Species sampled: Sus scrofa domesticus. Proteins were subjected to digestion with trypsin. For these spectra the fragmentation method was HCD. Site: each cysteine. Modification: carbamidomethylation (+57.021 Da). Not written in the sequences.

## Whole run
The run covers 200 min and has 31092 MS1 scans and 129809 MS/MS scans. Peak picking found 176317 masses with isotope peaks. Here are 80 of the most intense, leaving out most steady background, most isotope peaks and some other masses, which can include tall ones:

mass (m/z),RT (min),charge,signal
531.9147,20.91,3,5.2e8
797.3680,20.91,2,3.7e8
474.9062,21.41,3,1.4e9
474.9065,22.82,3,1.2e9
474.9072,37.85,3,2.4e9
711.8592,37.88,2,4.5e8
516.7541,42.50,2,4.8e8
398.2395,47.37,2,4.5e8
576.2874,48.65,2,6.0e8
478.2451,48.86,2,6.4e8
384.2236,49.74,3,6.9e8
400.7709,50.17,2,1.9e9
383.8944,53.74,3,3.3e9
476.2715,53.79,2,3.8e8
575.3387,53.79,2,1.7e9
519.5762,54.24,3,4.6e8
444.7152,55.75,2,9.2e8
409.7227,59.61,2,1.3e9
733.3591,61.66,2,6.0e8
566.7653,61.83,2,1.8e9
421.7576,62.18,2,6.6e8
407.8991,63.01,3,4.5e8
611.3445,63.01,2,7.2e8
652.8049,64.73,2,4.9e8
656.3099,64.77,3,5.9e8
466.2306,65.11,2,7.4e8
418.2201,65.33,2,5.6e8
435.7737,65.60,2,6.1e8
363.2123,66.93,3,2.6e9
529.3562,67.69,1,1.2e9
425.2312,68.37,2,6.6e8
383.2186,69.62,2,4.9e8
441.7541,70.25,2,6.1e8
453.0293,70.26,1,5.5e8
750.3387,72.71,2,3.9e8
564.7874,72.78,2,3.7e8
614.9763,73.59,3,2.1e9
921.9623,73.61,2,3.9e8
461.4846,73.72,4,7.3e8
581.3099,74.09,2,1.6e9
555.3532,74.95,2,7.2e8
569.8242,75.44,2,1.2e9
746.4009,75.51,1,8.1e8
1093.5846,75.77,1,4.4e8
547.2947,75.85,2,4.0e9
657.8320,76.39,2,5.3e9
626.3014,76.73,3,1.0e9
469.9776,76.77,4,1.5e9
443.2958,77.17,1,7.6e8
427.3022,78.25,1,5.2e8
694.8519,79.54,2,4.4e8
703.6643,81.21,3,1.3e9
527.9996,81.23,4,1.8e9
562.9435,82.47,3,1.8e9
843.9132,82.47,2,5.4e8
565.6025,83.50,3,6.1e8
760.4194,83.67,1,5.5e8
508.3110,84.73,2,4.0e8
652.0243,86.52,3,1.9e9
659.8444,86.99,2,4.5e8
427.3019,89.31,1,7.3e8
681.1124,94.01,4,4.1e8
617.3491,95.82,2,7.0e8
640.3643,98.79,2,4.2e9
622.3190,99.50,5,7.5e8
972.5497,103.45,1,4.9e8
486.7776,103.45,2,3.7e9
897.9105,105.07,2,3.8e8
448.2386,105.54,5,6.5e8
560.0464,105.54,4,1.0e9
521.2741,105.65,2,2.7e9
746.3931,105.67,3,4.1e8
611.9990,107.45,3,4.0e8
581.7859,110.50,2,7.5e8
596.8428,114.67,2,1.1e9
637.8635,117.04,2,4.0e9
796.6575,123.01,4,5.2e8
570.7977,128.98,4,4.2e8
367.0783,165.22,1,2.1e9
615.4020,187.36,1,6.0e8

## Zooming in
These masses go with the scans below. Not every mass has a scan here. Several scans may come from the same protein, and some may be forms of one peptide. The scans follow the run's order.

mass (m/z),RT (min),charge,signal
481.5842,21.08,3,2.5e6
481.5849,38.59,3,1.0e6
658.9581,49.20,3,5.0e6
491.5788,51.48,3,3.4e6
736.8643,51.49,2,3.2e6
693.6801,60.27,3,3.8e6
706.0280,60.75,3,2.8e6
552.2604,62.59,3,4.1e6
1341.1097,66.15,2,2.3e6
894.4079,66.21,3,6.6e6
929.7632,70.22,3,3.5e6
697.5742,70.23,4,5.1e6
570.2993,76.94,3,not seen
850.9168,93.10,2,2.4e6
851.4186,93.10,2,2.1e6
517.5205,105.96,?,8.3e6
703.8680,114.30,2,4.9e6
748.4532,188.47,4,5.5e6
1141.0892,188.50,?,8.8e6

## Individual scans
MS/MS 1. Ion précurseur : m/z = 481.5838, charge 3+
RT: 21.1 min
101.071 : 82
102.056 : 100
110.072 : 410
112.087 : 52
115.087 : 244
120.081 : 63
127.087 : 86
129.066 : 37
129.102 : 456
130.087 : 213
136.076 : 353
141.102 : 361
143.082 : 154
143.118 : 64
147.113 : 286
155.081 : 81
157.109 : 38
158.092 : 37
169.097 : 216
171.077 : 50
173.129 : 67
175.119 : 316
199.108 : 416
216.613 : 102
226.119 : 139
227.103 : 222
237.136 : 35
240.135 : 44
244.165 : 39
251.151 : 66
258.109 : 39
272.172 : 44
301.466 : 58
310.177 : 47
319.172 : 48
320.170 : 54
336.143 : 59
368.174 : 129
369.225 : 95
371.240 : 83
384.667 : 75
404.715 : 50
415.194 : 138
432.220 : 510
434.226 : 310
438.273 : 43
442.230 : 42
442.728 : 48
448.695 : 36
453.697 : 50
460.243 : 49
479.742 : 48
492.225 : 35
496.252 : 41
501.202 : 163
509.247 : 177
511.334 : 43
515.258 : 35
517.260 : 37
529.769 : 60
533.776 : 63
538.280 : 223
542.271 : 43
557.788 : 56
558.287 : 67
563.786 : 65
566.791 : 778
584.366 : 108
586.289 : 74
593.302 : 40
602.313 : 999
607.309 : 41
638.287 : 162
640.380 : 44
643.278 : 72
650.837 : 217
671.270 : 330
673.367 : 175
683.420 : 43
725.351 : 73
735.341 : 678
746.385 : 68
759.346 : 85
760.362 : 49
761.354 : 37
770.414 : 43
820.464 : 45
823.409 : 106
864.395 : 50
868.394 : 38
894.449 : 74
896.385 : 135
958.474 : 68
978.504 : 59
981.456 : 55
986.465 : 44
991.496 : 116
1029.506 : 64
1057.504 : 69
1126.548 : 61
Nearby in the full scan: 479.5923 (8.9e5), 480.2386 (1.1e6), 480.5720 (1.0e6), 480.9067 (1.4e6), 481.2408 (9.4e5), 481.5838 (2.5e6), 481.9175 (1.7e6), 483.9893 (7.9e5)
Leading candidate: AAPAGPPRPSSSGYK
Assignment confidence: high, 99%
Not ruled out: n/a
Peak assignments:
147.11: y1
310.18: y2
725.35: y7
978.50: y9
538.28: y10^2
566.79: y11^2
602.31: y12^2
650.84: y13^2
434.23: y13^3
143.08: b2
240.14: b3
129.10: y1-H2O
130.09: y1-NH3
432.22: y8-H2O^2
557.79: y11-H2O^2
593.30: y12-H2O^2
529.77: b12-H2O^2
558.29: b13-H2O^2
115.09: a2
226.12: PAG internal
112.09: imm. R-NH3
136.08: imm. Y

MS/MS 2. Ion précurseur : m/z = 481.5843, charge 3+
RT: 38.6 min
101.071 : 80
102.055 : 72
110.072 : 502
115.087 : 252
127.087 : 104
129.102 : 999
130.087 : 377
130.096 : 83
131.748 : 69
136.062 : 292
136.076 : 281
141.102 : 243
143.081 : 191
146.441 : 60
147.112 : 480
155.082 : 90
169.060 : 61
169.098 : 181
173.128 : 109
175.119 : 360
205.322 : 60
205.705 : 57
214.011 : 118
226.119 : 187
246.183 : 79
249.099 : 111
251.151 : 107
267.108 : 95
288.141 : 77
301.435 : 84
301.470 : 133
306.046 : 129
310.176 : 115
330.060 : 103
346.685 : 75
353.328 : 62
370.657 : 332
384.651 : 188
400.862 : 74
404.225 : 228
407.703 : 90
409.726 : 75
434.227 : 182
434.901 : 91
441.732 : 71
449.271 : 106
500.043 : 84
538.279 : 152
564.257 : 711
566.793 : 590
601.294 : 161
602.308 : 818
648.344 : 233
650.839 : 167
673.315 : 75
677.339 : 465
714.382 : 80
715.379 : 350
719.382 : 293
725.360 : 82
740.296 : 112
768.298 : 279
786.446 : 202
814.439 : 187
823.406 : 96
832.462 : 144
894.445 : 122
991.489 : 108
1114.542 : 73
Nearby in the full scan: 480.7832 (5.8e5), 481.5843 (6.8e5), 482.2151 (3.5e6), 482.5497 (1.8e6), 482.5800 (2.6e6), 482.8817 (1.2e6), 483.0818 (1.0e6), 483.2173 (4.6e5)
The same precursor as scan 1, but 17 min later. The peaks in common include scan 1's b2, y1, y2, y10^2, y11^2, y12^2, y13^2 and y13^3.
Leading candidate: AAPAGPPRPSSSGYK
Assignment confidence: high, 99%
Not ruled out: n/a
Peak assignments:
147.11: y1
310.18: y2
538.28: y10^2
566.79: y11^2
602.31: y12^2
650.84: y13^2
434.23: y13^3
143.08: b2
129.10: y1-H2O
130.09: y1-NH3
677.34: y14-H2O^2
115.09: a2
226.12: PAG internal
136.08: imm. Y

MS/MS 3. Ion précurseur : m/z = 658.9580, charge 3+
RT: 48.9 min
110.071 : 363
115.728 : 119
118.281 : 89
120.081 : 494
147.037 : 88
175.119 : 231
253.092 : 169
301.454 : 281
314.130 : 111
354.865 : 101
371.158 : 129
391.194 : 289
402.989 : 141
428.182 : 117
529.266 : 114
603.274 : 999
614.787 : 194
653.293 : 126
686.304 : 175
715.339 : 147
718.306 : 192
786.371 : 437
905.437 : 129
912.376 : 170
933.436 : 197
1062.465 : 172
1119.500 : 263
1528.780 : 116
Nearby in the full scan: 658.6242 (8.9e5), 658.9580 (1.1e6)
Leading candidate: RDVTGEGAFEGHDPDSER picked at isotope +1
Assignment confidence: high, 99%
Not ruled out: n/a
Peak assignments:
175.12: y1
391.19: y3
603.27: y5
718.31: y6
428.18: y7^2
912.38: y8
529.27: b5
715.34: b7
786.37: b8
933.44: b9
1062.47: b10
1119.50: b11
686.30: b13^2
253.09: HD internal
110.07: imm. H
120.08: imm. F

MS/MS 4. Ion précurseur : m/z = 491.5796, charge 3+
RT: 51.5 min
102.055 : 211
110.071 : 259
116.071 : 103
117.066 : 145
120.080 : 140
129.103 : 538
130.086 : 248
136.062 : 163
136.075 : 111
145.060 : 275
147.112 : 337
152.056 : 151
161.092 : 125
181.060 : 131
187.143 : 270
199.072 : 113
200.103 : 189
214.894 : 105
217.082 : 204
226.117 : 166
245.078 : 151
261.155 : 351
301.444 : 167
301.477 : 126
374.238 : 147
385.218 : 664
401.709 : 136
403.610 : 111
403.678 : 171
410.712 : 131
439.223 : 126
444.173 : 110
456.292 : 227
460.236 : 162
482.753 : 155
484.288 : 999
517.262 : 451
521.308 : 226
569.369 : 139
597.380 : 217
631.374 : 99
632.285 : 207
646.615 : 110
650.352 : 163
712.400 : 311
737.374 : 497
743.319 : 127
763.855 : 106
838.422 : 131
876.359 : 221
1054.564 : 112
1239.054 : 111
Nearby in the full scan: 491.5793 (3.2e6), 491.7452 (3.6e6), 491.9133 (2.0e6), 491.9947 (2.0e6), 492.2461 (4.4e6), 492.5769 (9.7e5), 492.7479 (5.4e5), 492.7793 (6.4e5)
Leading candidate: RVEVLDEDGPSEK
Assignment confidence: high, 99%
Not ruled out: n/a
Peak assignments:
147.11: y1
460.24: y4
517.26: y5
632.29: y6
876.36: y8
385.22: b3
484.29: b4
597.38: b5
712.40: b6
129.10: y1-H2O
130.09: y1-NH3
743.32: y7-H2O
120.08: b2-NH3^2
456.29: a4
102.06: imm. E

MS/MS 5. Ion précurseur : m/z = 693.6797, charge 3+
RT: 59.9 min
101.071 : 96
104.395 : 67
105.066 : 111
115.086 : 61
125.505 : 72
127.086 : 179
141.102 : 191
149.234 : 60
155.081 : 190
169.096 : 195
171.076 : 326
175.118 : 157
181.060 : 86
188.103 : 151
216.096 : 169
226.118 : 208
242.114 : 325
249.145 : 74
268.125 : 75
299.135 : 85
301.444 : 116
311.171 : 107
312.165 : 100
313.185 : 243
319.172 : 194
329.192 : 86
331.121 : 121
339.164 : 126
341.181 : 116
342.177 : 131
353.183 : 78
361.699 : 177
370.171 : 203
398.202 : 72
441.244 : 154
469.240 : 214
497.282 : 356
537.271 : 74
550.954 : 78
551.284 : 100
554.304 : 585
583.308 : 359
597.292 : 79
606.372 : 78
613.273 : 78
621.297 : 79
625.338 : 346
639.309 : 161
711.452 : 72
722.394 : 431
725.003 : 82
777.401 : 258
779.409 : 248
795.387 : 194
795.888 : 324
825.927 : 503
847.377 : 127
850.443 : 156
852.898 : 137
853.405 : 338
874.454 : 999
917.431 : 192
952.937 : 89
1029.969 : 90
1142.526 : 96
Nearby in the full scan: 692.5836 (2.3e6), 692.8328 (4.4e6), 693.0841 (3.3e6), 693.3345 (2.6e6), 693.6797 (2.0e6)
Leading candidate: SQDPPALARPPPGSSSVDGSR picked at isotope +1
Assignment confidence: fairly high, 90%
Not ruled out: n/a
Peak assignments:
175.12: y1
319.17: y3
1142.53: y12
777.40: y16^2
825.93: y17^2
874.45: y18^2
583.31: y18^3
216.10: b2
331.12: b3
188.10: a2
242.11: PGS internal
339.16: PPGS internal
606.37: PPALAR internal
101.07: imm. Q

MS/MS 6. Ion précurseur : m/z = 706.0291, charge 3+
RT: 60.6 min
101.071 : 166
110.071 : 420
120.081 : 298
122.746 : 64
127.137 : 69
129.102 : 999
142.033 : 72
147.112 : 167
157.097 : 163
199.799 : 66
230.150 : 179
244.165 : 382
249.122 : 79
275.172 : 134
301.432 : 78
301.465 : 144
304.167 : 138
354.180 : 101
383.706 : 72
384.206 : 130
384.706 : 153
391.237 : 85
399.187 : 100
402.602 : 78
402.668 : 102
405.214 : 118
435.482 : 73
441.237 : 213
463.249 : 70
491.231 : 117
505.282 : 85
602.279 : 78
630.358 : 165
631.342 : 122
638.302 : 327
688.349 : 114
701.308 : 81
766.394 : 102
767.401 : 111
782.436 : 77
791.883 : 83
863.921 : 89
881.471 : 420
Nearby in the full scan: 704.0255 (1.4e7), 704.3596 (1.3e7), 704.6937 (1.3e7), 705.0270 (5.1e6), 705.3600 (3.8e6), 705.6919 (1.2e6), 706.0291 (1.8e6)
Leading candidate: GVFTKPVDSSSQPQQHFPK picked at isotope +2
Assignment confidence: fairly high, 90%
Not ruled out: n/a
Peak assignments:
147.11: y1
244.17: y2
391.24: y3
881.47: y7
441.24: y7^2
157.10: b2
304.17: b3
405.21: b4
630.36: b6
129.10: a2
230.15: TK internal
249.12: FT internal
354.18: QPQ internal
399.19: PVDS internal
638.30: PQQHF internal
101.07: imm. Q
110.07: imm. H
120.08: imm. F

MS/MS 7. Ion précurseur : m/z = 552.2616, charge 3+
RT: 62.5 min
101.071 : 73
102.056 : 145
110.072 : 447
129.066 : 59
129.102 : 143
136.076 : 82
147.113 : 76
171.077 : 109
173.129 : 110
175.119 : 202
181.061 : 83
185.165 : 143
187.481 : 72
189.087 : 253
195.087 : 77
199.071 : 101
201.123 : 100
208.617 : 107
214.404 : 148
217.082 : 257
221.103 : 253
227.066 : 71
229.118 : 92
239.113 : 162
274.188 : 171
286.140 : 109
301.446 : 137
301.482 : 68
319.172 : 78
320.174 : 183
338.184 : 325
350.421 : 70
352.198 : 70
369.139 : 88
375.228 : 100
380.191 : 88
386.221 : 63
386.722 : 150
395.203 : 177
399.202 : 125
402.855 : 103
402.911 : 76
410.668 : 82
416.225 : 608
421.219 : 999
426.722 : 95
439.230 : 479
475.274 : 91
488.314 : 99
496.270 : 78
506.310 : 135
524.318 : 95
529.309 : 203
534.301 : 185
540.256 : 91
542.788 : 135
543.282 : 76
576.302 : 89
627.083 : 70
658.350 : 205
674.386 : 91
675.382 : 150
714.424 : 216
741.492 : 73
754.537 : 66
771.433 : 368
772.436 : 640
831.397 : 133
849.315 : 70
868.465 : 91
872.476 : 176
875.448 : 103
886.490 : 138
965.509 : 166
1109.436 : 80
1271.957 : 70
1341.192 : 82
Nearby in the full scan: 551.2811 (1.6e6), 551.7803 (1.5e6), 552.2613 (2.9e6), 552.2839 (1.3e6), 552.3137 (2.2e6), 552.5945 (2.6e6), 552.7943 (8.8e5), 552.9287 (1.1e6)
Leading candidate: QDESEGHTLELPSGR
Assignment confidence: high, 99%
Not ruled out: n/a
Peak assignments:
175.12: y1
319.17: y3
416.23: y4
208.62: y4^2
529.31: y5
658.35: y6
771.43: y7
386.22: y7^2
872.48: y8
399.20: y4-NH3
496.27: y9-H2O^2
227.07: b2-NH3
1109.44: b10-NH3
101.07: a1
352.20: HTL internal
102.06: imm. E
110.07: imm. H

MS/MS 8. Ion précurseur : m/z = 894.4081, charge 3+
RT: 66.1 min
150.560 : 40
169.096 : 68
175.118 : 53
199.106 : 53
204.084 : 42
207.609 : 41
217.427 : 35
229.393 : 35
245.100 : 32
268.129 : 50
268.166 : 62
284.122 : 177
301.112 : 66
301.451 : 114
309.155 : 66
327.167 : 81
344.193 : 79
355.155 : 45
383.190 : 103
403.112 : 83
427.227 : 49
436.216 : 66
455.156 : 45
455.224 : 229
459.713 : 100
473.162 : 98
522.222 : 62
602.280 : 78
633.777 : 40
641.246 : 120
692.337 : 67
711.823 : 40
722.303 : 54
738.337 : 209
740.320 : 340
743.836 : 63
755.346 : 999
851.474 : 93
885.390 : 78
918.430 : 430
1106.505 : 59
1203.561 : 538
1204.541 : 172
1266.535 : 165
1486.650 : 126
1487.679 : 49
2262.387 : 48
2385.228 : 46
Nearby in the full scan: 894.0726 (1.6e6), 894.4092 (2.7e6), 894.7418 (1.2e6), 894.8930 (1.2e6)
Leading candidate: DGQGDPAVPTQQPADPSTPEQQSSSR picked at isotope +1
Assignment confidence: fairly high, 90%
Not ruled out: n/a
Peak assignments:
175.12: y1
436.22: y4
692.34: y6
918.43: y8
459.71: y8^2
1106.51: y10
1203.56: y11
602.28: y11^2
1486.65: y14
743.84: y14^2
301.11: b3
473.16: b5
641.25: b7
740.32: b8
455.16: b5-H2O
722.30: b8-H2O
268.17: PAV internal
284.12: DPA internal
309.16: PTQ-H2O internal
327.17: PTQ internal
383.19: DPAV internal
455.22: PTQQ internal

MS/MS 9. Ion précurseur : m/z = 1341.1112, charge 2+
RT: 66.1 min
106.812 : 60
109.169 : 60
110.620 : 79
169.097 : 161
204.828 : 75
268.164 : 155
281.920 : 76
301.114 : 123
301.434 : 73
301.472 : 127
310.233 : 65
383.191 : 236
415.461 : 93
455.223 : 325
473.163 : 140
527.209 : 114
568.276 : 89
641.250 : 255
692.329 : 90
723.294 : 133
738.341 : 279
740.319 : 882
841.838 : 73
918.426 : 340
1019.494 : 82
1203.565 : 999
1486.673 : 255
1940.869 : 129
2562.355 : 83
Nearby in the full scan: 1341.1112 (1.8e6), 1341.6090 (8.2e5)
Leading candidate: DGQGDPAVPTQQPADPSTPEQQSSSR picked at isotope +1
Assignment confidence: fairly high, 90%
Not ruled out: n/a
Peak assignments:
692.33: y6
918.43: y8
1203.57: y11
1486.67: y14
1940.87: y18
301.11: b3
473.16: b5
641.25: b7
740.32: b8
723.29: b8-NH3
169.10: PA internal
268.16: PAV internal
383.19: DPAV internal
455.22: PTQQ internal

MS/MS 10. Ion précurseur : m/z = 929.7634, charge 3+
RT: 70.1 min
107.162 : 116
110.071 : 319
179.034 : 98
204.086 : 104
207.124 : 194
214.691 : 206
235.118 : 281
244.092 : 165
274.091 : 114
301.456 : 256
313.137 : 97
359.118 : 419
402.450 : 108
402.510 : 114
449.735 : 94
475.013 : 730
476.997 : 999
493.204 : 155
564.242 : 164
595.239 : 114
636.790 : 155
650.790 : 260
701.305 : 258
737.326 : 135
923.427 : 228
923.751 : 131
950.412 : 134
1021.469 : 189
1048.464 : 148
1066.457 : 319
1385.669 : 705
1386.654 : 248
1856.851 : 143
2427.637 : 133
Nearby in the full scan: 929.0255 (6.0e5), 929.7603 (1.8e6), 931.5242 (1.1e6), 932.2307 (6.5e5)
Leading candidate: DQDVHAANSQPHTPGPLAASDLAGCEK picked at isotope +1
Assignment confidence: fairly high, 90%
Not ruled out: n/a
Peak assignments:
493.20: y4
564.24: y5
950.41: y9
1021.47: y10
1385.67: y14
244.09: b2
359.12: b3
595.24: b5
737.33: b7
1066.46: b10
650.79: b12^2
701.31: b13^2
1048.46: b10-H2O
923.43: precursor-H2O^3
923.75: precursor-NH3^3
207.12: PH-CO internal
235.12: PH internal
110.07: imm. H

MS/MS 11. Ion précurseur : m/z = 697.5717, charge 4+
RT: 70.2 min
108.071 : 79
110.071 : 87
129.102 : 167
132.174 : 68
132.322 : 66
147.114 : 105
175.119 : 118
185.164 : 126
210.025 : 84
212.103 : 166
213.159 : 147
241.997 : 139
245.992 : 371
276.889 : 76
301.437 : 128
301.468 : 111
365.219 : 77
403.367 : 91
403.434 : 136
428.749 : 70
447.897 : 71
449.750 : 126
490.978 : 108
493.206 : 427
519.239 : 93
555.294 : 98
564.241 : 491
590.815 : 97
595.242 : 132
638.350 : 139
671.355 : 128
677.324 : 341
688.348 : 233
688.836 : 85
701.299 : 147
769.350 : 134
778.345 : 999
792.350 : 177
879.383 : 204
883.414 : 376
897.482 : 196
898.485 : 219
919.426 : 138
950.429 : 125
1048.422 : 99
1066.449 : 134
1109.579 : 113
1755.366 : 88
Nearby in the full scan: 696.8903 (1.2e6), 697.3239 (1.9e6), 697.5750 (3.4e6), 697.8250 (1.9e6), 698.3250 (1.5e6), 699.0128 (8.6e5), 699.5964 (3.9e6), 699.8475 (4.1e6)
Leading candidate: DQDVHAANSQPHTPGPLAASDLAGCEK picked at isotope +1
Assignment confidence: fairly high, 90%
Not ruled out: n/a
Peak assignments:
147.11: y1
493.21: y4
564.24: y5
677.32: y6
792.35: y7
879.38: y8
950.43: y9
595.24: b5
1066.45: b10
701.30: b13^2
778.35: b15^2
519.24: b15^3
883.41: b17^2
129.10: y1-H2O
769.35: b15-H2O^2
365.22: PGPL internal
110.07: imm. H

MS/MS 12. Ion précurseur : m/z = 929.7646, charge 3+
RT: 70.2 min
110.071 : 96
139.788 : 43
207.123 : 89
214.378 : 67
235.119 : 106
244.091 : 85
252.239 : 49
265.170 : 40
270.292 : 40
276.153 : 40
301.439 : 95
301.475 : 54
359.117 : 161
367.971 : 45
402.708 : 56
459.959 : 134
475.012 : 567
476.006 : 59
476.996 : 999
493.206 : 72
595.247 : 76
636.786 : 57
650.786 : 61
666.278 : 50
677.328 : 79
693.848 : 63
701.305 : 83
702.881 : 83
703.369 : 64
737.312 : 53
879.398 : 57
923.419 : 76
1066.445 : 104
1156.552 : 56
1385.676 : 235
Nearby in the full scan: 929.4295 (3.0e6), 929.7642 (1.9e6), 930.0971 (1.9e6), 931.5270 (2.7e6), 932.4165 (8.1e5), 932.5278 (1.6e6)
Leading candidate: DQDVHAANSQPHTPGPLAASDLAGCEK picked at isotope +1
Assignment confidence: fairly high, 90%
Not ruled out: n/a
Peak assignments:
276.15: y2
493.21: y4
677.33: y6
879.40: y8
1385.68: y14
244.09: b2
359.12: b3
595.25: b5
666.28: b6
737.31: b7
1066.45: b10
650.79: b12^2
701.31: b13^2
1156.55: y23-NH3^2
923.42: precursor-H2O^3
110.07: imm. H

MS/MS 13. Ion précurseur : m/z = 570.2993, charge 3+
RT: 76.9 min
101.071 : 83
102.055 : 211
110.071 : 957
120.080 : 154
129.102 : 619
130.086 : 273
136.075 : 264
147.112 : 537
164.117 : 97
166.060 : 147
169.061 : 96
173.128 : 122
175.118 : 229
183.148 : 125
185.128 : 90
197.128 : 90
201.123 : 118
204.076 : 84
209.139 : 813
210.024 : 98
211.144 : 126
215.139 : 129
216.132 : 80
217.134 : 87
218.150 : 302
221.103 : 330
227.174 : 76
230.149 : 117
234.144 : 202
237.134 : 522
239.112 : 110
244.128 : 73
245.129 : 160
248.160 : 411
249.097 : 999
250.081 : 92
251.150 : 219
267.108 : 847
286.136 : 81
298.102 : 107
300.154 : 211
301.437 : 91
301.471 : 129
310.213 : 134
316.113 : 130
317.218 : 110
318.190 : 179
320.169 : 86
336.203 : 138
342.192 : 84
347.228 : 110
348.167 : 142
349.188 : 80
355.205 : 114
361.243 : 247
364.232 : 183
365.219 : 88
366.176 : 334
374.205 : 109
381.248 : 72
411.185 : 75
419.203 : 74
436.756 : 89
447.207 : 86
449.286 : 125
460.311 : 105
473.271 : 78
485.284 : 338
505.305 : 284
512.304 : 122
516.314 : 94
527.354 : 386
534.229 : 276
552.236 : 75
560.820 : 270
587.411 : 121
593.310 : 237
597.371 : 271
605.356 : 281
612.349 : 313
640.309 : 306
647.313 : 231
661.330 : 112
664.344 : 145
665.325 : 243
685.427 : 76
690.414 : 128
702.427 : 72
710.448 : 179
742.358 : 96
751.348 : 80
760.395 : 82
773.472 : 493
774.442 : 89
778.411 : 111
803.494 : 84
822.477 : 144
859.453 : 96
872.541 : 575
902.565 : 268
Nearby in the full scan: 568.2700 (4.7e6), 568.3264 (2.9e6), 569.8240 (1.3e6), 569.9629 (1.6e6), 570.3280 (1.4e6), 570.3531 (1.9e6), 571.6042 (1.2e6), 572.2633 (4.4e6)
Leading candidate: KSTGPTQETLAPFMAK picked at isotope +2
Assignment confidence: fairly high, 85%
Not ruled out: n/a
Peak assignments:
147.11: y1
218.15: y2
349.19: y3
593.31: y5
664.34: y6
216.13: b2
374.21: b4
129.10: y1-H2O
130.09: y1-NH3
201.12: y2-NH3
647.31: y6-NH3
760.40: y7-NH3
300.15: b3-NH3
101.07: imm. Q
102.06: imm. E
120.08: imm. F

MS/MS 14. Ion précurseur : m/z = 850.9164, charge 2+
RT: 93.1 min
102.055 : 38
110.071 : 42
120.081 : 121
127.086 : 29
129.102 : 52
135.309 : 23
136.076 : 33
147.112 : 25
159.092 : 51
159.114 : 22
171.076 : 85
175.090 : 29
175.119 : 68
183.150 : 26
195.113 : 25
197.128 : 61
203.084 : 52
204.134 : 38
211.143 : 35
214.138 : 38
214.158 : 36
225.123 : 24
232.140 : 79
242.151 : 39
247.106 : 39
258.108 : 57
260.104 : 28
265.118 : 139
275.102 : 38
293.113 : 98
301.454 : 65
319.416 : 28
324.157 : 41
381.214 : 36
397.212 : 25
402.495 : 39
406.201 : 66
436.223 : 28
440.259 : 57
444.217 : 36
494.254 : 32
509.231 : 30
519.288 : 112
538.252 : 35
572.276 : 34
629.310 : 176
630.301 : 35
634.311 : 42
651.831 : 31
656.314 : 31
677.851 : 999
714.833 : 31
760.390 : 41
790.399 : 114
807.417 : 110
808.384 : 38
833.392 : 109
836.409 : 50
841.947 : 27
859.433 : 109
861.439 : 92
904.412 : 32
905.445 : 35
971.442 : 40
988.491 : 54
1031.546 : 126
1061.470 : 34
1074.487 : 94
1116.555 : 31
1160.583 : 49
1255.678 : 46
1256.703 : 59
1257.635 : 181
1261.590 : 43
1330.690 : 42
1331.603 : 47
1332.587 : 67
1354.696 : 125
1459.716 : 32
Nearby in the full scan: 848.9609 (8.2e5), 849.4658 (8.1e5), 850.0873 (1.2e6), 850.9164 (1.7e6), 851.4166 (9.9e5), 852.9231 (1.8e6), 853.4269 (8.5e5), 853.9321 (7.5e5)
Leading candidate: AMGSPPEGLAGVDISSGR
Assignment confidence: high, 99%
Not ruled out: n/a
Peak assignments:
175.12: y1
232.14: y2
406.20: y4
519.29: y5
634.31: y6
790.40: y8
861.44: y9
1031.55: y11
1160.58: y12
1257.64: y13
1354.70: y14
677.85: y14^2
203.08: b2
260.10: b3
572.28: y12-NH3^2
175.09: a2
195.11: PP internal
242.15: GLA internal
324.16: PPE internal
102.06: imm. E

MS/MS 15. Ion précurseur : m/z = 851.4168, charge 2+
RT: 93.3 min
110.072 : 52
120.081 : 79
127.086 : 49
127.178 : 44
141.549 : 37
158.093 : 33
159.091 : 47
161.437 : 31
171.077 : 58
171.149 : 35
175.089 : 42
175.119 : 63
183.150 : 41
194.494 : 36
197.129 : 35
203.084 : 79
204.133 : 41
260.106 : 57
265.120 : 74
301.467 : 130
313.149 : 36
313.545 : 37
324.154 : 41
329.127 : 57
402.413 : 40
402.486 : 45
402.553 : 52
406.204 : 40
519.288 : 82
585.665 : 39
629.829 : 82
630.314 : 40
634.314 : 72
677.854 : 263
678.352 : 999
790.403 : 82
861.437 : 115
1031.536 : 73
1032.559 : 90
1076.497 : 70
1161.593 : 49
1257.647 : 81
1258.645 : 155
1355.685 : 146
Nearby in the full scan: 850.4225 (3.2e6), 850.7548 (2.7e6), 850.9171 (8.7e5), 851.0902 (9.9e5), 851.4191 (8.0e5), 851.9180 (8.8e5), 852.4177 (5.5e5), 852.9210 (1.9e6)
Leading candidate: AMGSPPEGLAGVDISSGR picked at isotope +1
Assignment confidence: high, 99%
Not ruled out: n/a
Peak assignments:
175.12: y1
406.20: y4
519.29: y5
634.31: y6
790.40: y8
861.44: y9
1257.65: y13
677.85: y14^2
203.08: b2
260.11: b3
158.09: y1-NH3
329.13: b4-H2O
175.09: a2
324.15: PPE internal
678.35: y14^2 13C
1258.65: y13 13C

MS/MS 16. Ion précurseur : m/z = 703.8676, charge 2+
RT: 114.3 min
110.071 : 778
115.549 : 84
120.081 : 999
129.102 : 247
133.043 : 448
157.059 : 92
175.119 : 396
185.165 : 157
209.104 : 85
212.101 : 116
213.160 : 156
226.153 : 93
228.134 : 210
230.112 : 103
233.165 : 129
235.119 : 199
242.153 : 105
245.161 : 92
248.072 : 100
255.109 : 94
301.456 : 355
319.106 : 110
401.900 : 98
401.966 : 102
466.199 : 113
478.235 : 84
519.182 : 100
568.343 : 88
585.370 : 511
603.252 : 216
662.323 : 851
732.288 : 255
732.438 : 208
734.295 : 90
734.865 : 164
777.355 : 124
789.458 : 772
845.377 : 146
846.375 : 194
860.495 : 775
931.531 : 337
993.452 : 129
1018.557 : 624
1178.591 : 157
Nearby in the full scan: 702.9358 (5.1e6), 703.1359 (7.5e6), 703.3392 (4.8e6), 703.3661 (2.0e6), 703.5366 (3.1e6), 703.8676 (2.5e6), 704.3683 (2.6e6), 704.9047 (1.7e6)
Leading candidate: GGLCSAAGFPSLLR picked at isotope +1
Assignment confidence: high, 99%
Not ruled out: n/a
Peak assignments:
175.12: y1
585.37: y5
732.44: y6
789.46: y7
860.50: y8
931.53: y9
1018.56: y10
1178.59: y11
228.13: b3
568.34: y5-NH3
212.10: SAA-H2O internal
230.11: SAA internal
319.11: CSA internal
120.08: imm. F
133.04: imm. C(cam)

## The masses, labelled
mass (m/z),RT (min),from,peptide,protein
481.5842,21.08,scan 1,AAPAGPPRPSSSGYK,LIM zinc-binding domain-containing protein (A0A4X1TGH1)
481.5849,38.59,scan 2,AAPAGPPRPSSSGYK,LIM zinc-binding domain-containing protein (A0A4X1TGH1)
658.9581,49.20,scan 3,RDVTGEGAFEGHDPDSER picked at isotope +1,LIM zinc-binding domain-containing protein (A0A4X1TGH1)
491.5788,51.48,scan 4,RVEVLDEDGPSEK,LIM zinc-binding domain-containing protein (A0A4X1TGH1)
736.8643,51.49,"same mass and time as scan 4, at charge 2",RVEVLDEDGPSEK,LIM zinc-binding domain-containing protein (A0A4X1TGH1)
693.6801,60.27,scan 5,SQDPPALARPPPGSSSVDGSR picked at isotope +1,LIM zinc-binding domain-containing protein (A0A4X1TGH1)
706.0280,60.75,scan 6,GVFTKPVDSSSQPQQHFPK picked at isotope +2,LIM zinc-binding domain-containing protein (A0A4X1TGH1)
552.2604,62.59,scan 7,QDESEGHTLELPSGR,LIM zinc-binding domain-containing protein (A0A4X1TGH1)
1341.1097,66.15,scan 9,DGQGDPAVPTQQPADPSTPEQQSSSR picked at isotope +1,LIM zinc-binding domain-containing protein (A0A4X1TGH1)
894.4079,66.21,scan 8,DGQGDPAVPTQQPADPSTPEQQSSSR picked at isotope +1,LIM zinc-binding domain-containing protein (A0A4X1TGH1)
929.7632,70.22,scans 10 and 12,DQDVHAANSQPHTPGPLAASDLAGCEK picked at isotope +1,LIM zinc-binding domain-containing protein (A0A4X1TGH1)
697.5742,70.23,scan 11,DQDVHAANSQPHTPGPLAASDLAGCEK picked at isotope +1,LIM zinc-binding domain-containing protein (A0A4X1TGH1)
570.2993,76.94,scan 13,KSTGPTQETLAPFMAK picked at isotope +2,LIM zinc-binding domain-containing protein (A0A4X1TGH1)
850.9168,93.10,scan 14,AMGSPPEGLAGVDISSGR,LIM zinc-binding domain-containing protein (A0A4X1TGH1)
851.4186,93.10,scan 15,AMGSPPEGLAGVDISSGR picked at isotope +1,LIM zinc-binding domain-containing protein (A0A4X1TGH1)
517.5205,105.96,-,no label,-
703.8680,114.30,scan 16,GGLCSAAGFPSLLR picked at isotope +1,LIM zinc-binding domain-containing protein (A0A4X1TGH1)
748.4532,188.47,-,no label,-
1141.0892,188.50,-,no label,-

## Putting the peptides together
- Scans 1, 2, 3, 4, 5, 6, 7, 8, 9, 10, 11, 12, 13, 14, 15 and 16: 11 peptides of LIM zinc-binding domain-containing protein (A0A4X1TGH1). These scans cover residues 98-112, 142-160, 174-188, 251-300, 372-389, 403-461 and 481-506 of its 738 residues.